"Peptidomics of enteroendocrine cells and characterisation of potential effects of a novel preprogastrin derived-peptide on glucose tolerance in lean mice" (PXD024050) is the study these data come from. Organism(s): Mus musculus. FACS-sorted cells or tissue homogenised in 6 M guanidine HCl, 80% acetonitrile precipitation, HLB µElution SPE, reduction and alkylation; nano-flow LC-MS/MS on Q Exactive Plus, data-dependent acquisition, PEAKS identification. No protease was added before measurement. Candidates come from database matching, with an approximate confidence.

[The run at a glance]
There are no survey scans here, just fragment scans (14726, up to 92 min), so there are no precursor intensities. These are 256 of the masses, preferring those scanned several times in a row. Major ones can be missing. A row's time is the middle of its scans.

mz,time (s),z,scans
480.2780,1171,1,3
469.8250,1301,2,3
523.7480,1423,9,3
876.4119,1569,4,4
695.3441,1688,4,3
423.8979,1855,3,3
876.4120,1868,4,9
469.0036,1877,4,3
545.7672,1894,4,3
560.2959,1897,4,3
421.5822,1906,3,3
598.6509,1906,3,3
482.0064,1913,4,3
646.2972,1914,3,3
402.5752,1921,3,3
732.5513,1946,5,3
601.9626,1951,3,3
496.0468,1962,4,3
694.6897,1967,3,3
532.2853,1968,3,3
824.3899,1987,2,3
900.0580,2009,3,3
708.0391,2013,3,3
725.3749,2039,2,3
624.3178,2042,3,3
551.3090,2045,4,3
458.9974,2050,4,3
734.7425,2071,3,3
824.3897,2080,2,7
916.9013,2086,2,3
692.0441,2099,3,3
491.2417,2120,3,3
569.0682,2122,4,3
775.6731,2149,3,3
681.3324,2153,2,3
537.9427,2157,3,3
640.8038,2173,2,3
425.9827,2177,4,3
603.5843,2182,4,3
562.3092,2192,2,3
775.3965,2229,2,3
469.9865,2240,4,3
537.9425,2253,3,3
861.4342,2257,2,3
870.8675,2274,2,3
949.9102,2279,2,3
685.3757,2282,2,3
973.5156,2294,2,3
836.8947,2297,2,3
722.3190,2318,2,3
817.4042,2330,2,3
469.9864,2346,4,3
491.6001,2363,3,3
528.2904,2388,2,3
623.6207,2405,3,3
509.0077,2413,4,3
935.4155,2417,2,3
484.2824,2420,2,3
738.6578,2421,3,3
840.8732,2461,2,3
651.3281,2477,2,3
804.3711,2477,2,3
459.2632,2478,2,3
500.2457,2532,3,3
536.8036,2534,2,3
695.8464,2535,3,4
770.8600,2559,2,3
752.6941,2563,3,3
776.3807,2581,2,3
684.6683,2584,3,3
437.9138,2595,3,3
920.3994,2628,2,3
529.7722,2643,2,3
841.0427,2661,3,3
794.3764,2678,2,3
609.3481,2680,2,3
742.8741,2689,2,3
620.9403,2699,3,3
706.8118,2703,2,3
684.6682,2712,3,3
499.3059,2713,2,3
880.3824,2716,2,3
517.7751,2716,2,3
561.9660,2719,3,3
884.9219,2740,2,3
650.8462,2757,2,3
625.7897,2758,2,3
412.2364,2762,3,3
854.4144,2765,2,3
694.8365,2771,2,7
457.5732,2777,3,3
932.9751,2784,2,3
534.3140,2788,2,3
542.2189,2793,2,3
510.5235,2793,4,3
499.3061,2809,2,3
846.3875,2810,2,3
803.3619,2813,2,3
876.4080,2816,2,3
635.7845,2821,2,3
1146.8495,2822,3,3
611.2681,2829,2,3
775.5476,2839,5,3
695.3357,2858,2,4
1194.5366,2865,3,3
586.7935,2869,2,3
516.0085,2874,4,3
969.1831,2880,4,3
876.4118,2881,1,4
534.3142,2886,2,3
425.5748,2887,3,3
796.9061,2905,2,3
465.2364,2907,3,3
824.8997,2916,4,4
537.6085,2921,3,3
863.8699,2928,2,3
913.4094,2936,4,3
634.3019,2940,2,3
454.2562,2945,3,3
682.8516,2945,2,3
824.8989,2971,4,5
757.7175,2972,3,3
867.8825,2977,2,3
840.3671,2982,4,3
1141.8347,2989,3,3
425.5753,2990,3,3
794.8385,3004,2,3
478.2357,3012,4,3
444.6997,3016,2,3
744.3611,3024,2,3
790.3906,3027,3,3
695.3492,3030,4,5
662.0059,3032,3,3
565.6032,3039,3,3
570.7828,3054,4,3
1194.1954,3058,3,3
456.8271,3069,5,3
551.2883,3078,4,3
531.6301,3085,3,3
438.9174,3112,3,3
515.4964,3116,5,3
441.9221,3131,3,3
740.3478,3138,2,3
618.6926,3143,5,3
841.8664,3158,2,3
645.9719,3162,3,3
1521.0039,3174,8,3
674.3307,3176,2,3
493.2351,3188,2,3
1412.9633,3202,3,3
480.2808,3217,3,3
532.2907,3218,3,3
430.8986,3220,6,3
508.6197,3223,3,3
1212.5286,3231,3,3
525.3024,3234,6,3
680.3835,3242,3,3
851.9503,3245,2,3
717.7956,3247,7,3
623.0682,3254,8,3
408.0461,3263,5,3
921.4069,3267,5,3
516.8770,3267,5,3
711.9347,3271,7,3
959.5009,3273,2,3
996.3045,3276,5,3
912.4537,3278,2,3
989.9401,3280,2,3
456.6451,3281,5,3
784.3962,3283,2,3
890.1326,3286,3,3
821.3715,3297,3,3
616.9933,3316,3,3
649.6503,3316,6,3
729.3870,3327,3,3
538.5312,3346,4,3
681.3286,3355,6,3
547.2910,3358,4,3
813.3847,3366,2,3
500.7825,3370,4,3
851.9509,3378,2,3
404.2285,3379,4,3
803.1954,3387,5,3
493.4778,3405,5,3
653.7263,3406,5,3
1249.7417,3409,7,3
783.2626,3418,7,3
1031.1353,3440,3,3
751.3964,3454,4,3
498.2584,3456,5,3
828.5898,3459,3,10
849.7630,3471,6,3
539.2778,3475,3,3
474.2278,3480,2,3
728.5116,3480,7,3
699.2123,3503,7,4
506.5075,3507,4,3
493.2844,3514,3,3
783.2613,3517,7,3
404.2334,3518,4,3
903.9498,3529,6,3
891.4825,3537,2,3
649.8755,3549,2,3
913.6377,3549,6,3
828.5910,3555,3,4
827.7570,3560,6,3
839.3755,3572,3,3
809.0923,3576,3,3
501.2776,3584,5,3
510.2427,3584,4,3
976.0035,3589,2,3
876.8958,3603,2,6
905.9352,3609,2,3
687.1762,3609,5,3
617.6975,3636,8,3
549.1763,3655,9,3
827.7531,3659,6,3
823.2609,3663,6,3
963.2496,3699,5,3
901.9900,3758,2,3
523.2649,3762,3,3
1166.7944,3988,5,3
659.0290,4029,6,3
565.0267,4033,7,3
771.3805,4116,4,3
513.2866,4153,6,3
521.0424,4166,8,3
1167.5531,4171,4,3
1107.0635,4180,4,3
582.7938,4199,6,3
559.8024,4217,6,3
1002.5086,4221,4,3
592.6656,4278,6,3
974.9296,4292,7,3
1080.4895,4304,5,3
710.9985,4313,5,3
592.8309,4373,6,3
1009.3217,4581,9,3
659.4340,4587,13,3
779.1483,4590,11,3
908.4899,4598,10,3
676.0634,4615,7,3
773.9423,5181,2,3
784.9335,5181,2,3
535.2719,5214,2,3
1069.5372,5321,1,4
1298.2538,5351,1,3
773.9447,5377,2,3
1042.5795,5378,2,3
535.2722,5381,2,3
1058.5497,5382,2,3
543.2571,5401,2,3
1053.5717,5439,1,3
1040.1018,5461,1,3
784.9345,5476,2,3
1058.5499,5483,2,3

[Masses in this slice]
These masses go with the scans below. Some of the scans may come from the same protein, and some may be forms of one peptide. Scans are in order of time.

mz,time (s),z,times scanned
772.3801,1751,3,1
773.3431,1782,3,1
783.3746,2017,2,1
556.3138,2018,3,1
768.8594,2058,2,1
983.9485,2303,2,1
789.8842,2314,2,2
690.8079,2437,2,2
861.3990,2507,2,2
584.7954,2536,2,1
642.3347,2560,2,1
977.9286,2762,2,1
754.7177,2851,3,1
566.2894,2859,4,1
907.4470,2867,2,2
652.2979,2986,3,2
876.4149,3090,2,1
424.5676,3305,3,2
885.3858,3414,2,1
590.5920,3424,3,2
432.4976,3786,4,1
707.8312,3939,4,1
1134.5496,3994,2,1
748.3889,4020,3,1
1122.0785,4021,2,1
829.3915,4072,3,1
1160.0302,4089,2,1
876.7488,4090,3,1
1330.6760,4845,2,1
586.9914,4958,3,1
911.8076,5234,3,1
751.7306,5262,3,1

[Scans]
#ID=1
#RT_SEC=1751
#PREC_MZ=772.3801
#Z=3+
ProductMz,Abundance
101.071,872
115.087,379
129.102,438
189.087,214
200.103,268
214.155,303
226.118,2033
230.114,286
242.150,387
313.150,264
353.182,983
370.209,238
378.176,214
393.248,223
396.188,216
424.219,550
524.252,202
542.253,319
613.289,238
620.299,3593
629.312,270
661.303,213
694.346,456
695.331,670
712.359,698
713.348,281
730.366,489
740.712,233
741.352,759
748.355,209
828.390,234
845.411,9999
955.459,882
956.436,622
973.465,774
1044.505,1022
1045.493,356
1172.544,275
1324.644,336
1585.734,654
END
Assignments:
m/z 101.071: a1
m/z 189.087: int(ST)
m/z 200.103: int(QA)
m/z 214.155: a2
m/z 226.118: int(PQ)
m/z 230.114: int(TQ)
m/z 242.150: b2
m/z 313.150: int(PQS)
m/z 353.182: b3-NH3
m/z 370.209: b3
m/z 424.219: b4-NH3
m/z 542.253: int(PQSTQ)
m/z 613.289: int(PQSTQA)
m/z 620.299: y6
m/z 712.359: b7-H2O
m/z 713.348: b7-NH3
m/z 730.366: b7
m/z 748.355: y7
m/z 828.390: y8-NH3
m/z 845.411: y8
m/z 955.459: y9-H2O
m/z 956.436: y9-NH3
m/z 973.465: y9
m/z 1044.505: y10
m/z 1172.544: y11
m/z 1324.644: b13-H2O
m/z 1585.734: y15
Best candidate: QLQASTTPQSTQAQPQPSSSSR (confidence 0.90)
From: Transcription elongation factor SPT6 (Supt6h, Q62383)

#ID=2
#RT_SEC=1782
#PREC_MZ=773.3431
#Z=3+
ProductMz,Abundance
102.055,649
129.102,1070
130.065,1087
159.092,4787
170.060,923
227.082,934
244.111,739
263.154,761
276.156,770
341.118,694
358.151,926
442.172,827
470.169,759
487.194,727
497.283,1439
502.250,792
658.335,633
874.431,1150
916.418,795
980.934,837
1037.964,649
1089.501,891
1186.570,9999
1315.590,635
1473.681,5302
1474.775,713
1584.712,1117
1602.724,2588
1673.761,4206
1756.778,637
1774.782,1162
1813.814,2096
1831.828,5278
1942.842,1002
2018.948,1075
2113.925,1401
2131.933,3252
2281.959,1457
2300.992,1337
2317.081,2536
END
Assignments:
m/z 102.055: immonium E
m/z 129.102: y1-H2O
m/z 159.092: immonium W
m/z 244.111: b2
m/z 276.156: y2
m/z 358.151: b3
m/z 470.169: b4-NH3
m/z 487.194: b4
m/z 502.250: y4
m/z 874.431: y7
m/z 916.418: y17++
m/z 980.934: y18++
m/z 1037.964: y19++
m/z 1186.570: y10
m/z 1473.681: y13
m/z 1584.712: y14-H2O
m/z 1602.724: y14
m/z 1673.761: y15
m/z 1813.814: y17-H2O
m/z 1831.828: y17
m/z 1942.842: y18-H2O
m/z 2113.925: y20-H2O
m/z 2131.933: y20
Best candidate: WGNEGTAEGTEPSQSERPEEK (confidence 0.99)
From: Lymphocyte-specific protein 1 (Lsp1, P19973)

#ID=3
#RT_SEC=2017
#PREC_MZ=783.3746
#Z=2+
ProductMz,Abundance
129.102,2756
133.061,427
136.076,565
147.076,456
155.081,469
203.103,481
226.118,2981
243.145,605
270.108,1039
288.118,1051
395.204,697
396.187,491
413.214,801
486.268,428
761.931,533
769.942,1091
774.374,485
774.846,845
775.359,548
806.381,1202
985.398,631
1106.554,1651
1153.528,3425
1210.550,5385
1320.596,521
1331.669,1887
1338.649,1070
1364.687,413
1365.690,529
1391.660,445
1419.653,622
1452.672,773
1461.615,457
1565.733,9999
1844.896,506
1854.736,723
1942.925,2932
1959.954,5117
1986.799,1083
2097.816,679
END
Assignments:
m/z 136.076: immonium Y
m/z 147.076: y1
m/z 395.204: b4-H2O
m/z 396.187: b4-NH3
m/z 413.214: b4
m/z 806.381: y7
m/z 1153.528: y10
m/z 1210.550: y11
m/z 1320.596: b12
m/z 1338.649: y12
m/z 1419.653: b13
m/z 1565.733: parent
Best candidate: (ac)-ANKGPSYGMSREVQ (confidence 0.99)
From: Transgelin (Tagln, P37804)

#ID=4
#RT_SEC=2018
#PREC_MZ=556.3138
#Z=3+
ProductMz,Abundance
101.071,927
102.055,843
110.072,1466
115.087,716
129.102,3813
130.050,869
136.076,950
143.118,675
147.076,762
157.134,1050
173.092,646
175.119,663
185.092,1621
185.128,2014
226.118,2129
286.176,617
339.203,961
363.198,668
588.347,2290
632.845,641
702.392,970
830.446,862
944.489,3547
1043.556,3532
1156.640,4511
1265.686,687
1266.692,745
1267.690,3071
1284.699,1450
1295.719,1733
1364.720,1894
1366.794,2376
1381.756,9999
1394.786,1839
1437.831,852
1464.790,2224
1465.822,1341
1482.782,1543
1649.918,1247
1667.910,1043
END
Assignments:
m/z 101.071: immonium Q
m/z 157.134: a2
m/z 173.092: int(AT)
m/z 175.119: y1
m/z 185.128: b2
m/z 226.118: int(PQ)
m/z 286.176: b3
m/z 339.203: int(PQL)
m/z 363.198: y3
m/z 588.347: y5
m/z 702.392: y6
m/z 830.446: y7
m/z 944.489: y8
m/z 1043.556: y9
m/z 1156.640: y10
m/z 1266.692: y11-H2O
m/z 1284.699: y11
m/z 1364.720: y12-NH3
m/z 1381.756: y12
m/z 1464.790: y13-H2O
Best candidate: LATPQLVNQNPKTSR (confidence 0.99)
From: Protein transport protein Sec24A (Sec24a, Q3U2P1)

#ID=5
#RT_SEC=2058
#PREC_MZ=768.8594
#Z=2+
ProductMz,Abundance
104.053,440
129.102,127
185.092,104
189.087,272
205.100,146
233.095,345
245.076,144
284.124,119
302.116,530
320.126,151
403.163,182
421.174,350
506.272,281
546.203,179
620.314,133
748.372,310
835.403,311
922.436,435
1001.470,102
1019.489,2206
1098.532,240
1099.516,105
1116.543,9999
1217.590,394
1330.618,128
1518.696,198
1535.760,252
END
Assignments:
m/z 104.053: immonium M
m/z 185.092: int(PS)
m/z 189.087: b2
m/z 205.100: int(TM-CO)
m/z 233.095: int(TM)
m/z 302.116: b3-H2O
m/z 320.126: b3
m/z 403.163: b4-H2O
m/z 421.174: b4
m/z 506.272: y4
m/z 620.314: y5
m/z 748.372: y7
m/z 835.403: y8
m/z 922.436: y9
m/z 1001.470: y10-H2O
m/z 1019.489: y10
m/z 1098.532: y11-H2O
m/z 1099.516: y11-NH3
m/z 1116.543: y11
m/z 1217.590: y12
m/z 1330.618: y13-H2O
Best candidate: STMTPPSSGANPYAR (confidence 0.99)
From: TFG protein (Tfg, Q9Z1A1)

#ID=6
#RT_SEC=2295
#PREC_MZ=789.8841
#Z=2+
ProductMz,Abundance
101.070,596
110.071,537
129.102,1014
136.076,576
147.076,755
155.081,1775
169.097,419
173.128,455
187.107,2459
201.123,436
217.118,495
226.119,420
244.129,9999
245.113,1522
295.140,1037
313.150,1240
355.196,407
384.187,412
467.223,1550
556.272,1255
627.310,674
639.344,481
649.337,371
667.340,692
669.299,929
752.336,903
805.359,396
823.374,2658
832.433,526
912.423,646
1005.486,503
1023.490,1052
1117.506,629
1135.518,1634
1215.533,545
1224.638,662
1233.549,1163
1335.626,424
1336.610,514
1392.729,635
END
Assignments:
m/z 101.070: immonium Q
m/z 147.076: y2
m/z 173.128: a2
m/z 201.123: b2
m/z 226.119: y3-H2O
m/z 244.129: y3
m/z 295.140: int(SQP-H2O)
m/z 313.150: int(SQP)
m/z 384.187: int(APSQ)
m/z 467.223: int(PPGSQ)
m/z 556.272: y6
m/z 627.310: y7
m/z 639.344: a7
m/z 667.340: b7
m/z 912.423: y10
m/z 1005.486: b11-H2O
m/z 1023.490: b11
m/z 1335.626: b14
Best candidate: TVPPGSQPGMAPSQPGA (confidence 0.90)
From: TFG protein (Tfg, Q9Z1A1)

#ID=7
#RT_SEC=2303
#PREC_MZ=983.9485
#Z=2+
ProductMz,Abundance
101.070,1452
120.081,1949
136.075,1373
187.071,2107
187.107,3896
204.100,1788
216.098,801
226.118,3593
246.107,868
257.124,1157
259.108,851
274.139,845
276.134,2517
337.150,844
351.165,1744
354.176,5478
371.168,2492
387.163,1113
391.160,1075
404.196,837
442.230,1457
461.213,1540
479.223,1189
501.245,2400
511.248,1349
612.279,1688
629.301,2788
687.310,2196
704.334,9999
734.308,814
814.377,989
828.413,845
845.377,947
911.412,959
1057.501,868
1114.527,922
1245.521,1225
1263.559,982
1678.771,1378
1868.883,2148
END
Assignments:
m/z 101.070: immonium Q
m/z 120.081: immonium F
m/z 136.075: immonium Y
m/z 187.071: y2-NH3
m/z 204.100: y2
m/z 246.107: b3
m/z 351.165: y3
m/z 354.176: int(PQQ)
m/z 391.160: b4-H2O
m/z 461.213: y4-H2O
m/z 479.223: y4
m/z 501.245: int(PQQF)
m/z 629.301: int(PQQFQ)
m/z 687.310: y6-NH3
m/z 704.334: y6
m/z 734.308: b7-H2O
m/z 1057.501: y9
m/z 1114.527: y10
m/z 1263.559: b12
Best candidate: SASYSQQTGPQQPQQFQG (confidence 0.90)
From: TFG protein (Tfg, Q9Z1A1)

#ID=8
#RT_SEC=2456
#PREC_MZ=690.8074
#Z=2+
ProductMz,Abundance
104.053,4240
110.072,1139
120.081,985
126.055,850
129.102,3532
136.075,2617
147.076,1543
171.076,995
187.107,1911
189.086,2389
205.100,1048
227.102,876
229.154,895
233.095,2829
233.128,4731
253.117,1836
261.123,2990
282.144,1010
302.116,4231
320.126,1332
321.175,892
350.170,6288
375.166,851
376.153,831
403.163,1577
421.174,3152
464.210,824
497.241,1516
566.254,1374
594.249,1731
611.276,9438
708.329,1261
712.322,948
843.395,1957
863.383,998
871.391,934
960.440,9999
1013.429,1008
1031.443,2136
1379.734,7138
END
Compared with scan 5, the neutral mass is about 156.10 Da lighter. Shared peaks include that scan's b2, b3 and b4. Moved by the same mass: scan 5's y4 to 350.170 (y3 here), y5 to 464.210 (y4 here), y10 to 863.383 (y9 here), y11 to 960.440 (y10 here).
Assignments:
m/z 104.053: immonium M
m/z 136.075: immonium Y
m/z 171.076: b2-H2O
m/z 189.086: b2
m/z 205.100: int(TM-CO)
m/z 233.095: int(TM)
m/z 233.128: int(PY-CO)
m/z 253.117: y2
m/z 261.123: int(PY)
m/z 282.144: int(PPS)
m/z 302.116: b3-H2O
m/z 320.126: b3
m/z 350.170: y3
m/z 375.166: int(NPY)
m/z 403.163: b4-H2O
m/z 421.174: b4
m/z 464.210: y4
m/z 863.383: y9
m/z 960.440: y10
m/z 1013.429: b11-H2O
m/z 1031.443: b11
Best candidate: STMTPPSSGANPYA (confidence 0.99)
From: TFG protein (Tfg, Q9Z1A1)

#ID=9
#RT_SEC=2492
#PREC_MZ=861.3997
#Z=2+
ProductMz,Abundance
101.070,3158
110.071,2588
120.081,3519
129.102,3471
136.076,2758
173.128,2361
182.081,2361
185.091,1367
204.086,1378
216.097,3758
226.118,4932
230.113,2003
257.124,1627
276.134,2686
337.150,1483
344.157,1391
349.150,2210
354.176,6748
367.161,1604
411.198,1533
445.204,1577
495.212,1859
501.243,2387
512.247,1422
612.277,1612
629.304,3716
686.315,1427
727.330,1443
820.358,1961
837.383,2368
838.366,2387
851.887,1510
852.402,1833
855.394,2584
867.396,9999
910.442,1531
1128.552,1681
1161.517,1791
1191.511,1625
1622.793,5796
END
Assignments:
m/z 101.070: immonium Q
m/z 120.081: immonium F
m/z 136.076: immonium Y
m/z 182.081: y1
m/z 216.097: b2
m/z 344.157: b3
m/z 349.150: y3-H2O
m/z 354.176: int(PQQ)
m/z 367.161: y3
m/z 411.198: int(GPQQ)
m/z 445.204: b4
m/z 501.243: int(PQQF)
m/z 629.304: int(PQQFQ)
m/z 727.330: b7
m/z 837.383: b8-H2O
m/z 838.366: b8-NH3
m/z 855.394: b8
m/z 867.396: y7
Best candidate: SQQTGPQQPQQFQGY (confidence 0.99)
From: TFG protein (Tfg, Q9Z1A1)

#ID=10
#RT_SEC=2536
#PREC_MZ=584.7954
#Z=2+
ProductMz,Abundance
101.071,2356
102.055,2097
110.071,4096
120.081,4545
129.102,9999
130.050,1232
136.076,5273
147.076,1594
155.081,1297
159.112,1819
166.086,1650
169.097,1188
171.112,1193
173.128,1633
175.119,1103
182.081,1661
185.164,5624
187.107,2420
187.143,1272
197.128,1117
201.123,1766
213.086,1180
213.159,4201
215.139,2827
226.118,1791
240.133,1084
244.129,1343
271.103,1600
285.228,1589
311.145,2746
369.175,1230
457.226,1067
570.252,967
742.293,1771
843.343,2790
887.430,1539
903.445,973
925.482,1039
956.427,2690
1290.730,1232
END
Assignments:
m/z 110.071: immonium H
m/z 185.164: a2
m/z 213.159: b2
m/z 271.103: y2
m/z 570.252: y5
m/z 742.293: y7
m/z 843.343: y8
m/z 956.427: y9
Best candidate: IVITGDADIDH (confidence 0.95)
From: Band 4.1-like protein 3 (Epb41l3, Q9WV92) (or a close relative)

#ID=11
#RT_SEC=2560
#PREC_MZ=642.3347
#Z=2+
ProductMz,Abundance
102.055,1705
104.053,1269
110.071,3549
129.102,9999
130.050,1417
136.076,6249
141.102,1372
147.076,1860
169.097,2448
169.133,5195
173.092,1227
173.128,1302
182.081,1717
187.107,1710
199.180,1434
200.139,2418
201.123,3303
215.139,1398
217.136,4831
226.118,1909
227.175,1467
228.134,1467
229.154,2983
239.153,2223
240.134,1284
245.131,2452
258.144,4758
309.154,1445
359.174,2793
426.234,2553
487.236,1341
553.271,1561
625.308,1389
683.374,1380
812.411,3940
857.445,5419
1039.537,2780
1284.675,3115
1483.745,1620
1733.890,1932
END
Assignments:
m/z 102.055: immonium E
m/z 104.053: immonium M
m/z 217.136: a2
m/z 240.134: y3-H2O
m/z 245.131: b2
m/z 258.144: y3
m/z 359.174: b3
m/z 426.234: y5
m/z 683.374: y7
m/z 812.411: y8
m/z 1039.537: y10
Best candidate: LMNLEEKPAPAA (confidence 0.99)
From: Apolipoprotein A-II (Apoa2, P09813)

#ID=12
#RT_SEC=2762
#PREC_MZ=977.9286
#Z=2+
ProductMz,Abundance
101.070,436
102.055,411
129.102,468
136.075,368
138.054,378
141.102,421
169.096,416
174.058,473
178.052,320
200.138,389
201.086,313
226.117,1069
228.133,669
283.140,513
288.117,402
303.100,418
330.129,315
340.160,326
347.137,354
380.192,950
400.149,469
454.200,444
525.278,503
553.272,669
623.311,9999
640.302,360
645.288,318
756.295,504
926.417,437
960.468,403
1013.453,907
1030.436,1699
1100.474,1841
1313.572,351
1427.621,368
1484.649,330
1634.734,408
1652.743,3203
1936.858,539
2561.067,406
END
Assignments:
m/z 102.055: immonium E
m/z 136.075: immonium Y
m/z 141.102: int(PA-CO)
m/z 169.096: int(PA)
m/z 174.058: b1
m/z 226.117: int(PAG)
m/z 283.140: int(PAGG)
m/z 303.100: b2
m/z 340.160: int(PAGGG)
m/z 400.149: b3
m/z 623.311: y5
m/z 756.295: b9
m/z 926.417: y8
m/z 1013.453: y9
m/z 1100.474: y10
m/z 1313.572: y13
m/z 1427.621: y15
m/z 1484.649: y16
m/z 1634.734: y18-H2O
m/z 1652.743: y18
Best candidate: (ac)-MEPAGGGGGVSSSTDPRSTY (confidence 0.99)
From: F-box only protein 22 (Fbxo22, Q78JE5)

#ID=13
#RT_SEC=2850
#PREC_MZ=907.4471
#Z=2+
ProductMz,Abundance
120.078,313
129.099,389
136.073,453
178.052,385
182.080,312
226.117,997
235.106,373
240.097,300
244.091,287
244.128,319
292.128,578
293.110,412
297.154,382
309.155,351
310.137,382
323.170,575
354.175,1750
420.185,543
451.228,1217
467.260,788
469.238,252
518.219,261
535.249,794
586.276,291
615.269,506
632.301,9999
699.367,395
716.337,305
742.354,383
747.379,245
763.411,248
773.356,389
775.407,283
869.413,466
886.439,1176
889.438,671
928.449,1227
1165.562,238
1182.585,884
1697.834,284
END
Assignments:
m/z 120.078: immonium F
m/z 182.080: y1
m/z 226.117: int(QP)
m/z 235.106: b2
m/z 292.128: b3
m/z 293.110: y2-NH3
m/z 297.154: int(PAQ)
m/z 310.137: y2
m/z 323.170: int(QPP)
m/z 354.175: int(QPQ)
m/z 420.185: b4
m/z 451.228: int(QPPQ)
m/z 467.260: int(PQQL)
m/z 518.219: y4-NH3
m/z 535.249: y4
m/z 615.269: y5-NH3
m/z 632.301: y5
m/z 773.356: b7
m/z 869.413: b8-NH3
m/z 886.439: b8
m/z 928.449: y8
m/z 1165.562: b11-NH3
m/z 1182.585: b11
Best candidate: FSGQPQQLPAQPPQQY (confidence 0.99)
From: TFG protein (Tfg, Q9Z1A1)

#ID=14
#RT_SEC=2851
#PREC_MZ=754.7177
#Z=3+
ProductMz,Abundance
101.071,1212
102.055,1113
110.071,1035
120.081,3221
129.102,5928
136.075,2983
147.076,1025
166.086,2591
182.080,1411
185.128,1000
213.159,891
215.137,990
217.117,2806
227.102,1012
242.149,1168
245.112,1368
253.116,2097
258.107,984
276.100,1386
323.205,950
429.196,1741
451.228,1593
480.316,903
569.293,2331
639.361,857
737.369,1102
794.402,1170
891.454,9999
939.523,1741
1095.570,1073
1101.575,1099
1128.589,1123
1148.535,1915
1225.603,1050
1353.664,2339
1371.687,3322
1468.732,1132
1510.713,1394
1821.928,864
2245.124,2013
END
Assignments:
m/z 101.071: immonium Q
m/z 102.055: immonium E
m/z 120.081: immonium F
m/z 166.086: y1
m/z 253.116: y2
m/z 323.205: int(PPK)
m/z 794.402: y7
m/z 891.454: y8
m/z 1128.589: b9
m/z 1225.603: b10-NH3
m/z 1353.664: b11-H2O
m/z 1371.687: b11
m/z 1468.732: b12
m/z 1821.928: b15
Best candidate: KMLQEKQELNEPPKQSTSF (confidence 0.90)
From: PDZ and LIM domain protein 1 (Pdlim1, O70400)

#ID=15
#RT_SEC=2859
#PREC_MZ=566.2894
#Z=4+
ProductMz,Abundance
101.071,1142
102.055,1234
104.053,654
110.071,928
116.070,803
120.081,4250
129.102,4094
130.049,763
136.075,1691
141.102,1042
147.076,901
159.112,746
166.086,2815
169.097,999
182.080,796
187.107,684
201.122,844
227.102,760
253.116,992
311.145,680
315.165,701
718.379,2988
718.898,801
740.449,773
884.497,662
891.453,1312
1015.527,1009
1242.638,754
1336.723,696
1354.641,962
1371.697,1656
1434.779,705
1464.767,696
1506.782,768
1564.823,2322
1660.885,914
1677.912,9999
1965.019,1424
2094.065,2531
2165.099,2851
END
The same neutral mass as scan 14, in a different charge state and at about the same time. The peaks in common include that scan's b11, y1, y2 and y8.
Assignments:
m/z 101.071: immonium Q
m/z 102.055: immonium E
m/z 104.053: immonium M
m/z 120.081: immonium F
m/z 166.086: y1
m/z 253.116: y2
m/z 891.453: y8
m/z 1015.527: b8
m/z 1242.638: b10
m/z 1354.641: b11-NH3
m/z 1371.697: b11
Best candidate: KMLQEKQELNEPPKQSTSF (confidence 0.90)
From: PDZ and LIM domain protein 1 (Pdlim1, O70400)

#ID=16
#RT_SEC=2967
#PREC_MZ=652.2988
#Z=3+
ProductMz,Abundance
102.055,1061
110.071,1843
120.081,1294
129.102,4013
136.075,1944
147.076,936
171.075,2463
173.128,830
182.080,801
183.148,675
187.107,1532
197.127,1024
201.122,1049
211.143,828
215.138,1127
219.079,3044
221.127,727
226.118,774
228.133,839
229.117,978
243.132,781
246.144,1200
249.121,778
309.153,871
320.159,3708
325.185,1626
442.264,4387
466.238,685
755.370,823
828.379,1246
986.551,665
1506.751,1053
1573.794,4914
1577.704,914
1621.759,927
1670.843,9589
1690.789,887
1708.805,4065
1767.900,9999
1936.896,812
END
Assignments:
m/z 102.055: immonium E
m/z 110.071: immonium H
m/z 219.079: a2
m/z 243.132: y2-H2O
m/z 1506.751: y13
m/z 1621.759: y14
m/z 1690.789: y15-H2O
m/z 1708.805: y15
Best candidate: DMSDSGKLESLQHHEEL (confidence 0.60)
From: ATP-dependent 6-phosphofructokinase, platelet type (Pfkp, Q9WUA3), if the peptide is right

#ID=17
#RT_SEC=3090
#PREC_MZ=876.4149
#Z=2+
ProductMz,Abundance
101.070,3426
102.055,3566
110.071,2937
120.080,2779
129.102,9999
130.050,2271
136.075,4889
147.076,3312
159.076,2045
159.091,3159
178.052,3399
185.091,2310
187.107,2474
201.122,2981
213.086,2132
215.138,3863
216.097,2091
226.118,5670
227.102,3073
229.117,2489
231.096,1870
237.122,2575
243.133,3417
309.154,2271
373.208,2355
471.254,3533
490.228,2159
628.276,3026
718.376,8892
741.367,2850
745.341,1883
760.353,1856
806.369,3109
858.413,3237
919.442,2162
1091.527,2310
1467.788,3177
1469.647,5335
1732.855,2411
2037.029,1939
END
Assignments:
m/z 102.055: immonium E
m/z 129.102: y1-H2O
m/z 159.091: immonium W
m/z 215.138: a2
m/z 243.133: b2
m/z 806.369: y6
m/z 919.442: y7
m/z 1091.527: y9
Best candidate: LETSTETALTNEWEK (confidence 0.65)
From: Band 4.1-like protein 3 (Epb41l3, Q9WV92), if the peptide is right

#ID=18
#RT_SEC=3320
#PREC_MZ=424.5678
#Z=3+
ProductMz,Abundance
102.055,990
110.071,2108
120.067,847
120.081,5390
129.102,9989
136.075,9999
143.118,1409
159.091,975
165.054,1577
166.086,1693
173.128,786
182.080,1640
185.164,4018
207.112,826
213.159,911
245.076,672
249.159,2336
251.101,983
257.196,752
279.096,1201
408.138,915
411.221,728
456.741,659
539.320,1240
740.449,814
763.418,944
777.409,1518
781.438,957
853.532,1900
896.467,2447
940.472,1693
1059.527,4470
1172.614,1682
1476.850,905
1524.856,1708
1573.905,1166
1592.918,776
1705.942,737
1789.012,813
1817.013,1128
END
Assignments:
m/z 102.055: y1-H2O
m/z 120.067: y1
m/z 136.075: immonium Y
m/z 185.164: a2
m/z 213.159: b2
m/z 408.138: int(YDE)
m/z 411.221: y3
m/z 539.320: y4
m/z 763.418: y6-H2O
m/z 781.438: y6
m/z 896.467: y7
m/z 1059.527: y8
m/z 1172.614: y9
Best candidate: VLYDEIKKYT (confidence 0.99)
From: ADP/ATP translocase 2 (Slc25a5, P51881)

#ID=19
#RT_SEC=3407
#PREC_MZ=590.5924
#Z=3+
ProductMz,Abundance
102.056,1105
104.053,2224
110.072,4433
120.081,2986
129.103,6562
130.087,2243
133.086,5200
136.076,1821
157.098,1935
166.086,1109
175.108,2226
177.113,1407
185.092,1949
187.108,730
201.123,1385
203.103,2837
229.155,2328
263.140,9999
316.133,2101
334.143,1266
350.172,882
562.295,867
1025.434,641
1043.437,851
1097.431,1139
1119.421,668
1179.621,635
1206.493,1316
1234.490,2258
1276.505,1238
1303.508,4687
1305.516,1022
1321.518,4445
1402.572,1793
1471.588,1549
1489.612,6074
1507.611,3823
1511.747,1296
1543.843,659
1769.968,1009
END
Assignments:
m/z 102.056: immonium E
m/z 104.053: immonium M
m/z 110.072: immonium H
m/z 120.081: immonium F
m/z 166.086: y1
m/z 175.108: a2
m/z 185.092: b2-H2O
m/z 187.108: int(SV)
m/z 203.103: b2
m/z 263.140: y2
m/z 316.133: b3-H2O
m/z 334.143: b3
m/z 350.172: y3
m/z 1097.431: b9
m/z 1206.493: a10
m/z 1234.490: b10
m/z 1303.508: b11-H2O
m/z 1321.518: b11
m/z 1402.572: b12-H2O
m/z 1489.612: b13-H2O
m/z 1507.611: b13
Best candidate: TTMMKEEMDHSVSPF (confidence 0.99)
From: Sulfotransferase 1 family member D1 (Sult1d1, Q3UZZ6)

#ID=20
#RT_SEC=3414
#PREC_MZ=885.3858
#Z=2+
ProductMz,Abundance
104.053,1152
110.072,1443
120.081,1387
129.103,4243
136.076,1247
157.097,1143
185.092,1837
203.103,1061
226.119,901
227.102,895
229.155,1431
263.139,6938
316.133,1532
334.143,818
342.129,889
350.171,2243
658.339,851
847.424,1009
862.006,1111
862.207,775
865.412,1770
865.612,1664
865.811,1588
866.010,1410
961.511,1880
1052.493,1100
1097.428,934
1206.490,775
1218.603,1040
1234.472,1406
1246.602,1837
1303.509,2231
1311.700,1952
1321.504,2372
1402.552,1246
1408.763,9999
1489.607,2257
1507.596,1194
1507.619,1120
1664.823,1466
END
Same neutral mass as scan 19, in a different charge state and at about the same time. Recurring here: scan 19's b2, b3, b9, b13, y2 and y3.
Assignments:
m/z 104.053: immonium M
m/z 110.072: immonium H
m/z 120.081: immonium F
m/z 185.092: b2-H2O
m/z 203.103: b2
m/z 263.139: y2
m/z 316.133: b3-H2O
m/z 334.143: b3
m/z 350.171: y3
m/z 1097.428: b9
m/z 1303.509: b11-H2O
m/z 1489.607: b13-H2O
m/z 1507.619: b13
Best candidate: TTMMKEEMDHSVSPF (confidence 0.90)
From: Sulfotransferase 1 family member D1 (Sult1d1, Q3UZZ6)

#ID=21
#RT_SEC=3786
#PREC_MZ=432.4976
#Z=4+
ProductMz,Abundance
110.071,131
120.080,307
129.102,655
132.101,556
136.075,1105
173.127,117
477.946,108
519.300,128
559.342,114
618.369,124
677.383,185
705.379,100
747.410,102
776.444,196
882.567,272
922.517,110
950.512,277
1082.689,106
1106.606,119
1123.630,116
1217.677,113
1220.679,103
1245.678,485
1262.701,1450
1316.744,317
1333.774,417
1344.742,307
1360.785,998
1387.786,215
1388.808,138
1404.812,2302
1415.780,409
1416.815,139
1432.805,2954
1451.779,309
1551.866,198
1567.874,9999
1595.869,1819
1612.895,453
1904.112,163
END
Assignments:
m/z 120.080: immonium F
m/z 132.101: y1
m/z 136.075: immonium Y
m/z 559.342: b4
m/z 705.379: b5-NH3
m/z 922.517: a7
m/z 950.512: b7
m/z 1106.606: b9
m/z 1245.678: b10-NH3
m/z 1262.701: b10
m/z 1344.742: b11-NH3
m/z 1404.812: a12
m/z 1415.780: b12-NH3
m/z 1432.805: b12
m/z 1567.874: a13
m/z 1595.869: b13
Best candidate: VFRRYVEVGRVAYI (confidence 0.90)
From: Large ribosomal subunit protein eL14 (Rpl14, Q9CR57)

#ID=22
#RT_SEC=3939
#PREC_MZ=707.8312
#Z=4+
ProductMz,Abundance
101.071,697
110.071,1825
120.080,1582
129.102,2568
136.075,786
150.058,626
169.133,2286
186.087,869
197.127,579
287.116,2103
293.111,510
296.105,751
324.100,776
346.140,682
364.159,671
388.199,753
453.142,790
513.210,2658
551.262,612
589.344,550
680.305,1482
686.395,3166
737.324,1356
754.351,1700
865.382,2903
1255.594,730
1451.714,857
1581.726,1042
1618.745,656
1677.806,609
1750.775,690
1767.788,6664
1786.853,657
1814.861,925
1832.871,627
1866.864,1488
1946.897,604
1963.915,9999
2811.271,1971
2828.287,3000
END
Assignments:
m/z 101.071: immonium Q
m/z 110.071: immonium H
m/z 120.080: immonium F
m/z 136.075: immonium Y
m/z 150.058: y1
m/z 169.133: int(PV-CO)
m/z 186.087: int(GQ)
m/z 197.127: int(PV)
m/z 287.116: y2
m/z 293.111: int(YE)
m/z 296.105: int(C(cam)Y-CO)
m/z 324.100: int(C(cam)Y)
m/z 364.159: int(HPE)
m/z 388.199: b3
m/z 453.142: int(C(cam)YE)
m/z 513.210: y4
m/z 551.262: b4
m/z 680.305: b5
m/z 737.324: b6
m/z 865.382: b7
m/z 1581.726: y12
m/z 1750.775: y14-NH3
m/z 1767.788: y14
m/z 1866.864: y15
m/z 1946.897: y16-NH3
m/z 1963.915: y16
m/z 2828.287: parent
Best candidate: KVC(cam)YEGQPVGEFIRC(cam)LQNHPEHM (confidence 0.99)
From: Glycerol-3-phosphate dehydrogenase [NAD(+)], cytoplasmic (Gpd1, P13707)

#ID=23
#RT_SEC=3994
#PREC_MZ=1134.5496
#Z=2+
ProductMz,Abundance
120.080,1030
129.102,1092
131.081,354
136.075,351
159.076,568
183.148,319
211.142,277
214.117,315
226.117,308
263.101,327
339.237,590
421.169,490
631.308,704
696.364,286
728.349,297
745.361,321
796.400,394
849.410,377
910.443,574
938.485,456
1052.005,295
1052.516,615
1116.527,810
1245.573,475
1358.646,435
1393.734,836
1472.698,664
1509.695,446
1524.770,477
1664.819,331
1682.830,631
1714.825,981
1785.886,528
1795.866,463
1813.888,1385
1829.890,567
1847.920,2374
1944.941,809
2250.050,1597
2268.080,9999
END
Assignments:
m/z 120.080: immonium F
m/z 131.081: a2
m/z 159.076: b2
m/z 183.148: int(PL-CO)
m/z 211.142: int(PL)
m/z 214.117: int(NV)
m/z 263.101: int(FD)
m/z 339.237: int(PLK)
m/z 421.169: b4
m/z 631.308: b6
m/z 696.364: int(PLKNQD)
m/z 796.400: y7
m/z 849.410: b15-NH3++
m/z 910.443: y8
m/z 1052.005: b19++
m/z 1116.527: b10
m/z 1245.573: b11
m/z 1358.646: b12
m/z 1472.698: b13
m/z 1509.695: y13
m/z 1714.825: b15
m/z 1813.888: b16
m/z 1847.920: y16
m/z 1944.941: b17
m/z 2268.080: parent
Best candidate: SAFDPLKNQDEINKNVMSAF (confidence 0.99)
From: TFG protein (Tfg, Q9Z1A1)

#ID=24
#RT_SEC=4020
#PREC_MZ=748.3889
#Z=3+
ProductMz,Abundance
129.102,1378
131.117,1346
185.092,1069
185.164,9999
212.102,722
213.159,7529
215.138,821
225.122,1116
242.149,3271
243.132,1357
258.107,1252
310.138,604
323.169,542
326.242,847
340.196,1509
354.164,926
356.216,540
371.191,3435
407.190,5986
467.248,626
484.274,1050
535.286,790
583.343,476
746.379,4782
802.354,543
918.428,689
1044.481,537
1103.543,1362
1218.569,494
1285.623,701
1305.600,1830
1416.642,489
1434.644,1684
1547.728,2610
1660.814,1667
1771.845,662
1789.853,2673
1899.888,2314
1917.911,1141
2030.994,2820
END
Assignments:
m/z 185.092: int(PS)
m/z 185.164: a2
m/z 212.102: int(PN)
m/z 213.159: b2
m/z 215.138: int(EI-CO)
m/z 225.122: int(EI-H2O)
m/z 242.149: int(LQ)
m/z 243.132: int(EI)
m/z 258.107: int(QE)
m/z 310.138: y3
m/z 326.242: b3
m/z 340.196: int(PNK)
m/z 356.216: int(EIL)
m/z 371.191: int(LQE)
m/z 407.190: y4
m/z 484.274: int(LQEI)
m/z 535.286: y5
m/z 583.343: b5
m/z 746.379: y7
m/z 918.428: y9
m/z 1103.543: y11
m/z 1218.569: y12
m/z 1305.600: y13
m/z 1416.642: y14-H2O
m/z 1434.644: y14
m/z 1547.728: y15
m/z 1660.814: y16
m/z 1771.845: y17-H2O
m/z 1789.853: y17
m/z 1899.888: y18-H2O
m/z 1917.911: y18
m/z 2030.994: y19
Best candidate: LVLQEILESDGKGDPNKPSGF (confidence 0.99)
From: PDZ and LIM domain protein 1 (Pdlim1, O70400)

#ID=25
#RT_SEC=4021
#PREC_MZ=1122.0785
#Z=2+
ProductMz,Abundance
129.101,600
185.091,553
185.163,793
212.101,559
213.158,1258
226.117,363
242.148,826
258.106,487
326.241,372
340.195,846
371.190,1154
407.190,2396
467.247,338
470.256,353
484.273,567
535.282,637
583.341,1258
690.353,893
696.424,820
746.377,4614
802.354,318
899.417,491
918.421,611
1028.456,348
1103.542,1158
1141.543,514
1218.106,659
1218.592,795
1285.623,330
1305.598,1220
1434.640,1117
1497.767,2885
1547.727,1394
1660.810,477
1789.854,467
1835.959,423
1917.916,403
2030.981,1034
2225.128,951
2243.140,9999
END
Same neutral mass as scan 24, at another charge and at about the same time. The peaks in common include that scan's y11, y13, y14, y15, y16, y17, y18 and y19.
Assignments:
m/z 185.091: int(PS)
m/z 185.163: a2
m/z 212.101: int(PN)
m/z 213.158: b2
m/z 242.148: int(LQ)
m/z 258.106: int(QE)
m/z 326.241: b3
m/z 340.195: int(PNK)
m/z 371.190: int(LQE)
m/z 407.190: y4
m/z 470.256: int(VLQE)
m/z 484.273: int(LQEI)
m/z 535.282: y5
m/z 583.341: b5
m/z 696.424: b6
m/z 746.377: y7
m/z 918.421: y9
m/z 1103.542: y11
m/z 1305.598: y13
m/z 1434.640: y14
m/z 1497.767: b14
m/z 1547.727: y15
m/z 1660.810: y16
m/z 1789.854: y17
m/z 1917.916: y18
m/z 2030.981: y19
m/z 2243.140: parent
Best candidate: LVLQEILESDGKGDPNKPSGF (confidence 0.99)
From: PDZ and LIM domain protein 1 (Pdlim1, O70400)

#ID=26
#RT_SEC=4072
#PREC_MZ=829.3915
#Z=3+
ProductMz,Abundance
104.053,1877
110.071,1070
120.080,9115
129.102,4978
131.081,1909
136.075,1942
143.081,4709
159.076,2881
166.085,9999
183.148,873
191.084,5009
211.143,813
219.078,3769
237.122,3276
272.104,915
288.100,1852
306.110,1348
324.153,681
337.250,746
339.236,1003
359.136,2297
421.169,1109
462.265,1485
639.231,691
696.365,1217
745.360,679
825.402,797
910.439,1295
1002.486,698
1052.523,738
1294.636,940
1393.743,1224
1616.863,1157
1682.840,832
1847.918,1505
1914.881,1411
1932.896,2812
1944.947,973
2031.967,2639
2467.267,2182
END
Relative to scan 23, the neutral mass is about 218.07 Da heavier. Shared peaks include scan 23's y8 and y16. Shifted by that mass: that scan's b15 to 1932.896 (b17 here), b16 to 2031.967 (b18 here).
Assignments:
m/z 104.053: immonium M
m/z 120.080: immonium F
m/z 131.081: int(SA-CO)
m/z 159.076: int(SA)
m/z 166.085: y1
m/z 183.148: int(PL-CO)
m/z 191.084: a2
m/z 211.143: int(PL)
m/z 219.078: b2
m/z 237.122: y2
m/z 288.100: b3-H2O
m/z 306.110: b3
m/z 324.153: y3
m/z 339.236: int(PLK)
m/z 359.136: b4-H2O
m/z 421.169: int(SAFD)
m/z 696.365: int(PLKNQD)
m/z 910.439: y8
m/z 1847.918: y16
m/z 1914.881: b17-H2O
m/z 1932.896: b17
m/z 1944.947: y17-H2O
m/z 2031.967: b18
Best candidate: SMSAFDPLKNQDEINKNVMSAF (confidence 0.90)
From: TFG protein (Tfg, Q9Z1A1)

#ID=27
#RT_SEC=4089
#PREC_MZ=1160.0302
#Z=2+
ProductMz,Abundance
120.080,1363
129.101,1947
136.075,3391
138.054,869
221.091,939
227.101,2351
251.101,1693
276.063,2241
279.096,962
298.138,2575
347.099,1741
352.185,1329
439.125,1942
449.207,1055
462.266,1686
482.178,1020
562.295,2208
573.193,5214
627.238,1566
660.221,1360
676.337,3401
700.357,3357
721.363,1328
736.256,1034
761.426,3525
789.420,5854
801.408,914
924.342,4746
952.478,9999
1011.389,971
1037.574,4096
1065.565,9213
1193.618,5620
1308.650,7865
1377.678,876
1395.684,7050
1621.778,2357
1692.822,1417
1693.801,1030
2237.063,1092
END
Assignments:
m/z 136.075: immonium Y
m/z 221.091: int(YG)
m/z 227.101: int(PE)
m/z 251.101: int(DY-CO)
m/z 276.063: int(C(cam)D)
m/z 279.096: int(DY)
m/z 298.138: int(PEA)
m/z 347.099: int(AC(cam)D)
m/z 352.185: y3
m/z 439.125: int(C(cam)DY)
m/z 449.207: b3
m/z 562.295: b4
m/z 573.193: int(PEAC(cam)D)
m/z 627.238: y5
m/z 676.337: b5
m/z 736.256: int(PEAC(cam)DY)
m/z 761.426: a6
m/z 789.420: b6
m/z 952.478: b7
m/z 1011.389: y9
m/z 1037.574: a8
m/z 1065.565: b8
m/z 1193.618: b9
m/z 1308.650: b10
m/z 1377.678: b11-H2O
m/z 1395.684: b11
m/z 1621.778: b13
m/z 1692.822: b14
Best candidate: REYLNLYLQDSPEAC(cam)DYGL (confidence 0.99)
From: Glutathione S-transferase omega-1 (Gsto1, O09131)

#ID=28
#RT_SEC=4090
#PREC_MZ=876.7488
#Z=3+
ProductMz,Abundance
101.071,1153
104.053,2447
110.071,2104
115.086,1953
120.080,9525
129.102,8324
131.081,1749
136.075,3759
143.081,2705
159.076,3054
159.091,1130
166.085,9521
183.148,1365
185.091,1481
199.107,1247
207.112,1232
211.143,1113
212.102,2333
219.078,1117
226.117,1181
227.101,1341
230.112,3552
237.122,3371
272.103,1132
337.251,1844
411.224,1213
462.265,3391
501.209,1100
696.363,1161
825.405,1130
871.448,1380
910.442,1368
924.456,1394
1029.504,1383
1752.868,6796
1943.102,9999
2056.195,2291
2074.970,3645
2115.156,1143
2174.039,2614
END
Against scan 26, the neutral mass is about 142.07 Da heavier. Shared peaks include scan 26's y1, y2 and y8. Shifted by that mass: scan 26's b17 to 2074.970 (b19 here), b18 to 2174.039 (b20 here).
Assignments:
m/z 101.071: immonium Q
m/z 104.053: immonium M
m/z 115.086: a2
m/z 120.080: immonium F
m/z 131.081: int(AS-CO)
m/z 143.081: b2
m/z 159.076: int(AS)
m/z 166.085: y1
m/z 183.148: int(PL-CO)
m/z 211.143: int(PL)
m/z 212.102: b3-H2O
m/z 219.078: int(SM)
m/z 230.112: b3
m/z 237.122: y2
m/z 501.209: b6-H2O
m/z 696.363: int(PLKNQD)
m/z 910.442: y8
m/z 924.456: y16++
m/z 2074.970: b19
m/z 2174.039: b20
Best candidate: AASMSAFDPLKNQDEINKNVMSAF (confidence 0.90)
From: TFG protein (Tfg, Q9Z1A1)

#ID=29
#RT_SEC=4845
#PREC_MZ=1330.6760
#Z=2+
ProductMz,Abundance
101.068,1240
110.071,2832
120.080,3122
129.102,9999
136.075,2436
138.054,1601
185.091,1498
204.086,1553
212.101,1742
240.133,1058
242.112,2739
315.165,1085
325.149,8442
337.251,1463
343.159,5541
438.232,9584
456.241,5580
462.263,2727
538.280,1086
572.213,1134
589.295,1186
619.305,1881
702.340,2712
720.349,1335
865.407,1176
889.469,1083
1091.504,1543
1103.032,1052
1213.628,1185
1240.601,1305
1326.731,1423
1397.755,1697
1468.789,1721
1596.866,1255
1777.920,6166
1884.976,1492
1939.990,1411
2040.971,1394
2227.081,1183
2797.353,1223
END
Assignments:
m/z 120.080: immonium F
m/z 136.075: immonium Y
m/z 185.091: b2
m/z 242.112: b3
m/z 315.165: a4
m/z 325.149: b4-H2O
m/z 343.159: b4
m/z 438.232: b5-H2O
m/z 456.241: b5
m/z 619.305: b6
m/z 702.340: b7-H2O
m/z 720.349: b7
m/z 865.407: b8-H2O
m/z 889.469: y15++
m/z 1091.504: b10-H2O
m/z 1777.920: y15
Best candidate: (ac)-AAGTLYTYPENWRAFKALIAAQY (confidence 0.90)
From: Elongation factor 1-gamma (Eef1g, Q9D8N0)

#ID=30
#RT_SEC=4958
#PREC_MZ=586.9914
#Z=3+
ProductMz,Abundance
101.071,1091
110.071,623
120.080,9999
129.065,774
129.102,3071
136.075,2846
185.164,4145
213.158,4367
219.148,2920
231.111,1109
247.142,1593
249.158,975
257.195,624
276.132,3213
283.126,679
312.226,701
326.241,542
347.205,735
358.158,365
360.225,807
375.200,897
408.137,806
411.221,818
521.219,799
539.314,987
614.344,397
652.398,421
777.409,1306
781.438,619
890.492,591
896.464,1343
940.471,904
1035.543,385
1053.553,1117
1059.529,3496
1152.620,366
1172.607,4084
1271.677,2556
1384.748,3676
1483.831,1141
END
Relative to scan 18, this peptide measures about 487.27 Da heavier. The peaks in common include scan 18's y3, y4, y6, y7, y8 and y9.
Assignments:
m/z 101.071: a2
m/z 120.080: immonium F
m/z 129.065: b2
m/z 136.075: immonium Y
m/z 185.164: int(VL-CO)
m/z 213.158: int(VL)
m/z 219.148: int(FV-CO)
m/z 247.142: int(FV)
m/z 257.195: int(KK)
m/z 276.132: b3
m/z 283.126: y2
m/z 312.226: int(VLV)
m/z 326.241: int(LVL)
m/z 347.205: a4
m/z 358.158: int(DEI)
m/z 360.225: int(FVL)
m/z 375.200: b4
m/z 408.137: int(YDE)
m/z 411.221: y3
m/z 521.219: int(LYDE)
m/z 539.314: y4
m/z 652.398: y5
m/z 781.438: y6
m/z 896.464: y7
m/z 1059.529: y8
m/z 1172.607: y9
m/z 1271.677: y10
m/z 1483.831: y12
Best candidate: GAFVLVLYDEIKKYT (confidence 0.99)
From: ADP/ATP translocase 2 (Slc25a5, P51881)

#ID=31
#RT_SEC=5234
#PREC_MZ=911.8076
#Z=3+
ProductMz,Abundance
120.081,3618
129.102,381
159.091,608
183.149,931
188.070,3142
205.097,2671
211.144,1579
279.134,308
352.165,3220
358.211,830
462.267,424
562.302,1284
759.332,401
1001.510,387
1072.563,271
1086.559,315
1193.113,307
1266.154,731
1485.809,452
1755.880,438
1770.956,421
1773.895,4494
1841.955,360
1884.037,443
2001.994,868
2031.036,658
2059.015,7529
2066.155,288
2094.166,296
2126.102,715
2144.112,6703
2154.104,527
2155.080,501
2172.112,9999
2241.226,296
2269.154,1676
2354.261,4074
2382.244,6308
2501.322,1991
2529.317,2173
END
Assignments:
m/z 120.081: immonium F
m/z 159.091: immonium W
m/z 183.149: int(IP-CO)
m/z 205.097: y1
m/z 211.144: int(IP)
m/z 352.165: y2
m/z 358.211: int(PLF)
m/z 562.302: y4
m/z 759.332: b6
m/z 1001.510: b16++
m/z 1086.559: b18++
m/z 1755.880: b14-H2O
m/z 1773.895: b14
m/z 2001.994: b16
m/z 2031.036: a17
m/z 2059.015: b17
m/z 2144.112: a18
m/z 2154.104: b18-H2O
m/z 2155.080: b18-NH3
m/z 2172.112: b18
m/z 2269.154: b19
m/z 2354.261: a20
m/z 2382.244: b20
m/z 2501.322: a21
m/z 2529.317: b21
Best candidate: (ac)-MDNKLDVFRRELVDVEGIPLFW (confidence 0.90)
From: Sulfotransferase 1 family member D1 (Sult1d1, Q3UZZ6)

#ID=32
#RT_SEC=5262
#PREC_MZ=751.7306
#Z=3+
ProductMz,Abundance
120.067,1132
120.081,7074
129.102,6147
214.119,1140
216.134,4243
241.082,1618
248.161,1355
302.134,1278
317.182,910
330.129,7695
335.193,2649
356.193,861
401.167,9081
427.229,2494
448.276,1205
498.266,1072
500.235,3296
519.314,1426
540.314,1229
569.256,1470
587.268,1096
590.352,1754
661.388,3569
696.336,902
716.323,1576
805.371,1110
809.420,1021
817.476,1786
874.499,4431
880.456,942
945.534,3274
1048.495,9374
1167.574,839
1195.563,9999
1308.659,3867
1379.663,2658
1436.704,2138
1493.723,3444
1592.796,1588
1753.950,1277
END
Assignments:
m/z 120.067: y1
m/z 120.081: immonium F
m/z 214.119: int(GGV)
m/z 216.134: int(SK)
m/z 241.082: b2-H2O
m/z 248.161: y2
m/z 302.134: a3
m/z 317.182: y3-H2O
m/z 330.129: b3
m/z 335.193: y3
m/z 401.167: b4
m/z 448.276: y4
m/z 500.235: b5
m/z 519.314: y5
m/z 569.256: b6-H2O
m/z 587.268: b6
m/z 590.352: y6
m/z 661.388: y7
m/z 716.323: b7-H2O
m/z 805.371: b8
m/z 817.476: y9
m/z 874.499: y10
m/z 945.534: y11
m/z 1048.495: b10
m/z 1167.574: a11
m/z 1195.563: b11
m/z 1308.659: b12
m/z 1436.704: b14
m/z 1493.723: b15
m/z 1592.796: b16
m/z 1753.950: y18
Best candidate: (ac)-TDAAVSFAKDFLAGGVAAAISKT (confidence 0.99)
From: ADP/ATP translocase 2 (Slc25a5, P51881)

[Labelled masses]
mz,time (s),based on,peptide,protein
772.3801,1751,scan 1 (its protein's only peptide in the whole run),QLQASTTPQSTQAQPQPSSSSR,Supt6h (rests on one peptide)
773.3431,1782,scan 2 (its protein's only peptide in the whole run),WGNEGTAEGTEPSQSERPEEK,Lsp1 (rests on one peptide)
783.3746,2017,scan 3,(ac)-ANKGPSYGMSREVQ,Tagln
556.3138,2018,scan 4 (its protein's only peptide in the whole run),LATPQLVNQNPKTSR,Sec24a (rests on one peptide)
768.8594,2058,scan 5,STMTPPSSGANPYAR,Tfg
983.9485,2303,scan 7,SASYSQQTGPQQPQQFQG,Tfg
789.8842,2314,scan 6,TVPPGSQPGMAPSQPGA,Tfg
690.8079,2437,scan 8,STMTPPSSGANPYA,Tfg
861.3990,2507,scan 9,SQQTGPQQPQQFQGY,Tfg
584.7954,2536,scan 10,IVITGDADIDH,Epb41l3 (or a close relative)
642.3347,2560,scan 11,LMNLEEKPAPAA,Apoa2
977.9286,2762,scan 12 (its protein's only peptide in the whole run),(ac)-MEPAGGGGGVSSSTDPRSTY,Fbxo22 (rests on one peptide)
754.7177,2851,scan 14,KMLQEKQELNEPPKQSTSF,Pdlim1
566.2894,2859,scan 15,KMLQEKQELNEPPKQSTSF,Pdlim1
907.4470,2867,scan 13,FSGQPQQLPAQPPQQY,Tfg
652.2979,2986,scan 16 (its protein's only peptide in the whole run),DMSDSGKLESLQHHEEL (uncertain),"Pfkp, if the peptide is right (rests on one peptide)"
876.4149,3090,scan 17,LETSTETALTNEWEK (uncertain),"Epb41l3, if the peptide is right"
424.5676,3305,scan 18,VLYDEIKKYT,Slc25a5
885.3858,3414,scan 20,TTMMKEEMDHSVSPF,Sult1d1
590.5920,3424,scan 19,TTMMKEEMDHSVSPF,Sult1d1
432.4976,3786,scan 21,VFRRYVEVGRVAYI,Rpl14
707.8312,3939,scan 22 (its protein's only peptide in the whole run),KVC(cam)YEGQPVGEFIRC(cam)LQNHPEHM,Gpd1 (rests on one peptide)
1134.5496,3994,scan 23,SAFDPLKNQDEINKNVMSAF,Tfg
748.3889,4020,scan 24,LVLQEILESDGKGDPNKPSGF,Pdlim1
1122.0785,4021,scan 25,LVLQEILESDGKGDPNKPSGF,Pdlim1
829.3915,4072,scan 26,SMSAFDPLKNQDEINKNVMSAF,Tfg
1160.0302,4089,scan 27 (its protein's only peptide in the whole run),REYLNLYLQDSPEAC(cam)DYGL,Gsto1 (rests on one peptide)
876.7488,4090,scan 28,AASMSAFDPLKNQDEINKNVMSAF,Tfg
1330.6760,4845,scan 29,(ac)-AAGTLYTYPENWRAFKALIAAQY,Eef1g
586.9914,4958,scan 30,GAFVLVLYDEIKKYT,Slc25a5
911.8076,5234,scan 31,(ac)-MDNKLDVFRRELVDVEGIPLFW,Sult1d1
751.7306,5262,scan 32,(ac)-TDAAVSFAKDFLAGGVAAAISKT,Slc25a5

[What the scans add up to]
- Scans 5, 6, 7, 8, 9, 13, 23, 26 and 28: 9 peptides of TFG protein (Tfg, Q9Z1A1). These scans cover residues 163-186, 270-288, 301-316, 337-353 and 366-380 of its 397 residues.
- Scans 14, 15, 24 and 25: 2 peptides of PDZ and LIM domain protein 1 (Pdlim1, O70400). These scans cover residues 196-235 of its 327 residues.
- Scans 18, 30 and 32: 3 peptides of ADP/ATP translocase 2 (Slc25a5, P51881). These scans cover residues 2-24 and 284-298 of its 298 residues.
- Scans 19, 20 and 31: 2 peptides of Sulfotransferase 1 family member D1 (Sult1d1, Q3UZZ6). These scans cover residues 1-22 and 241-255 of its 295 residues.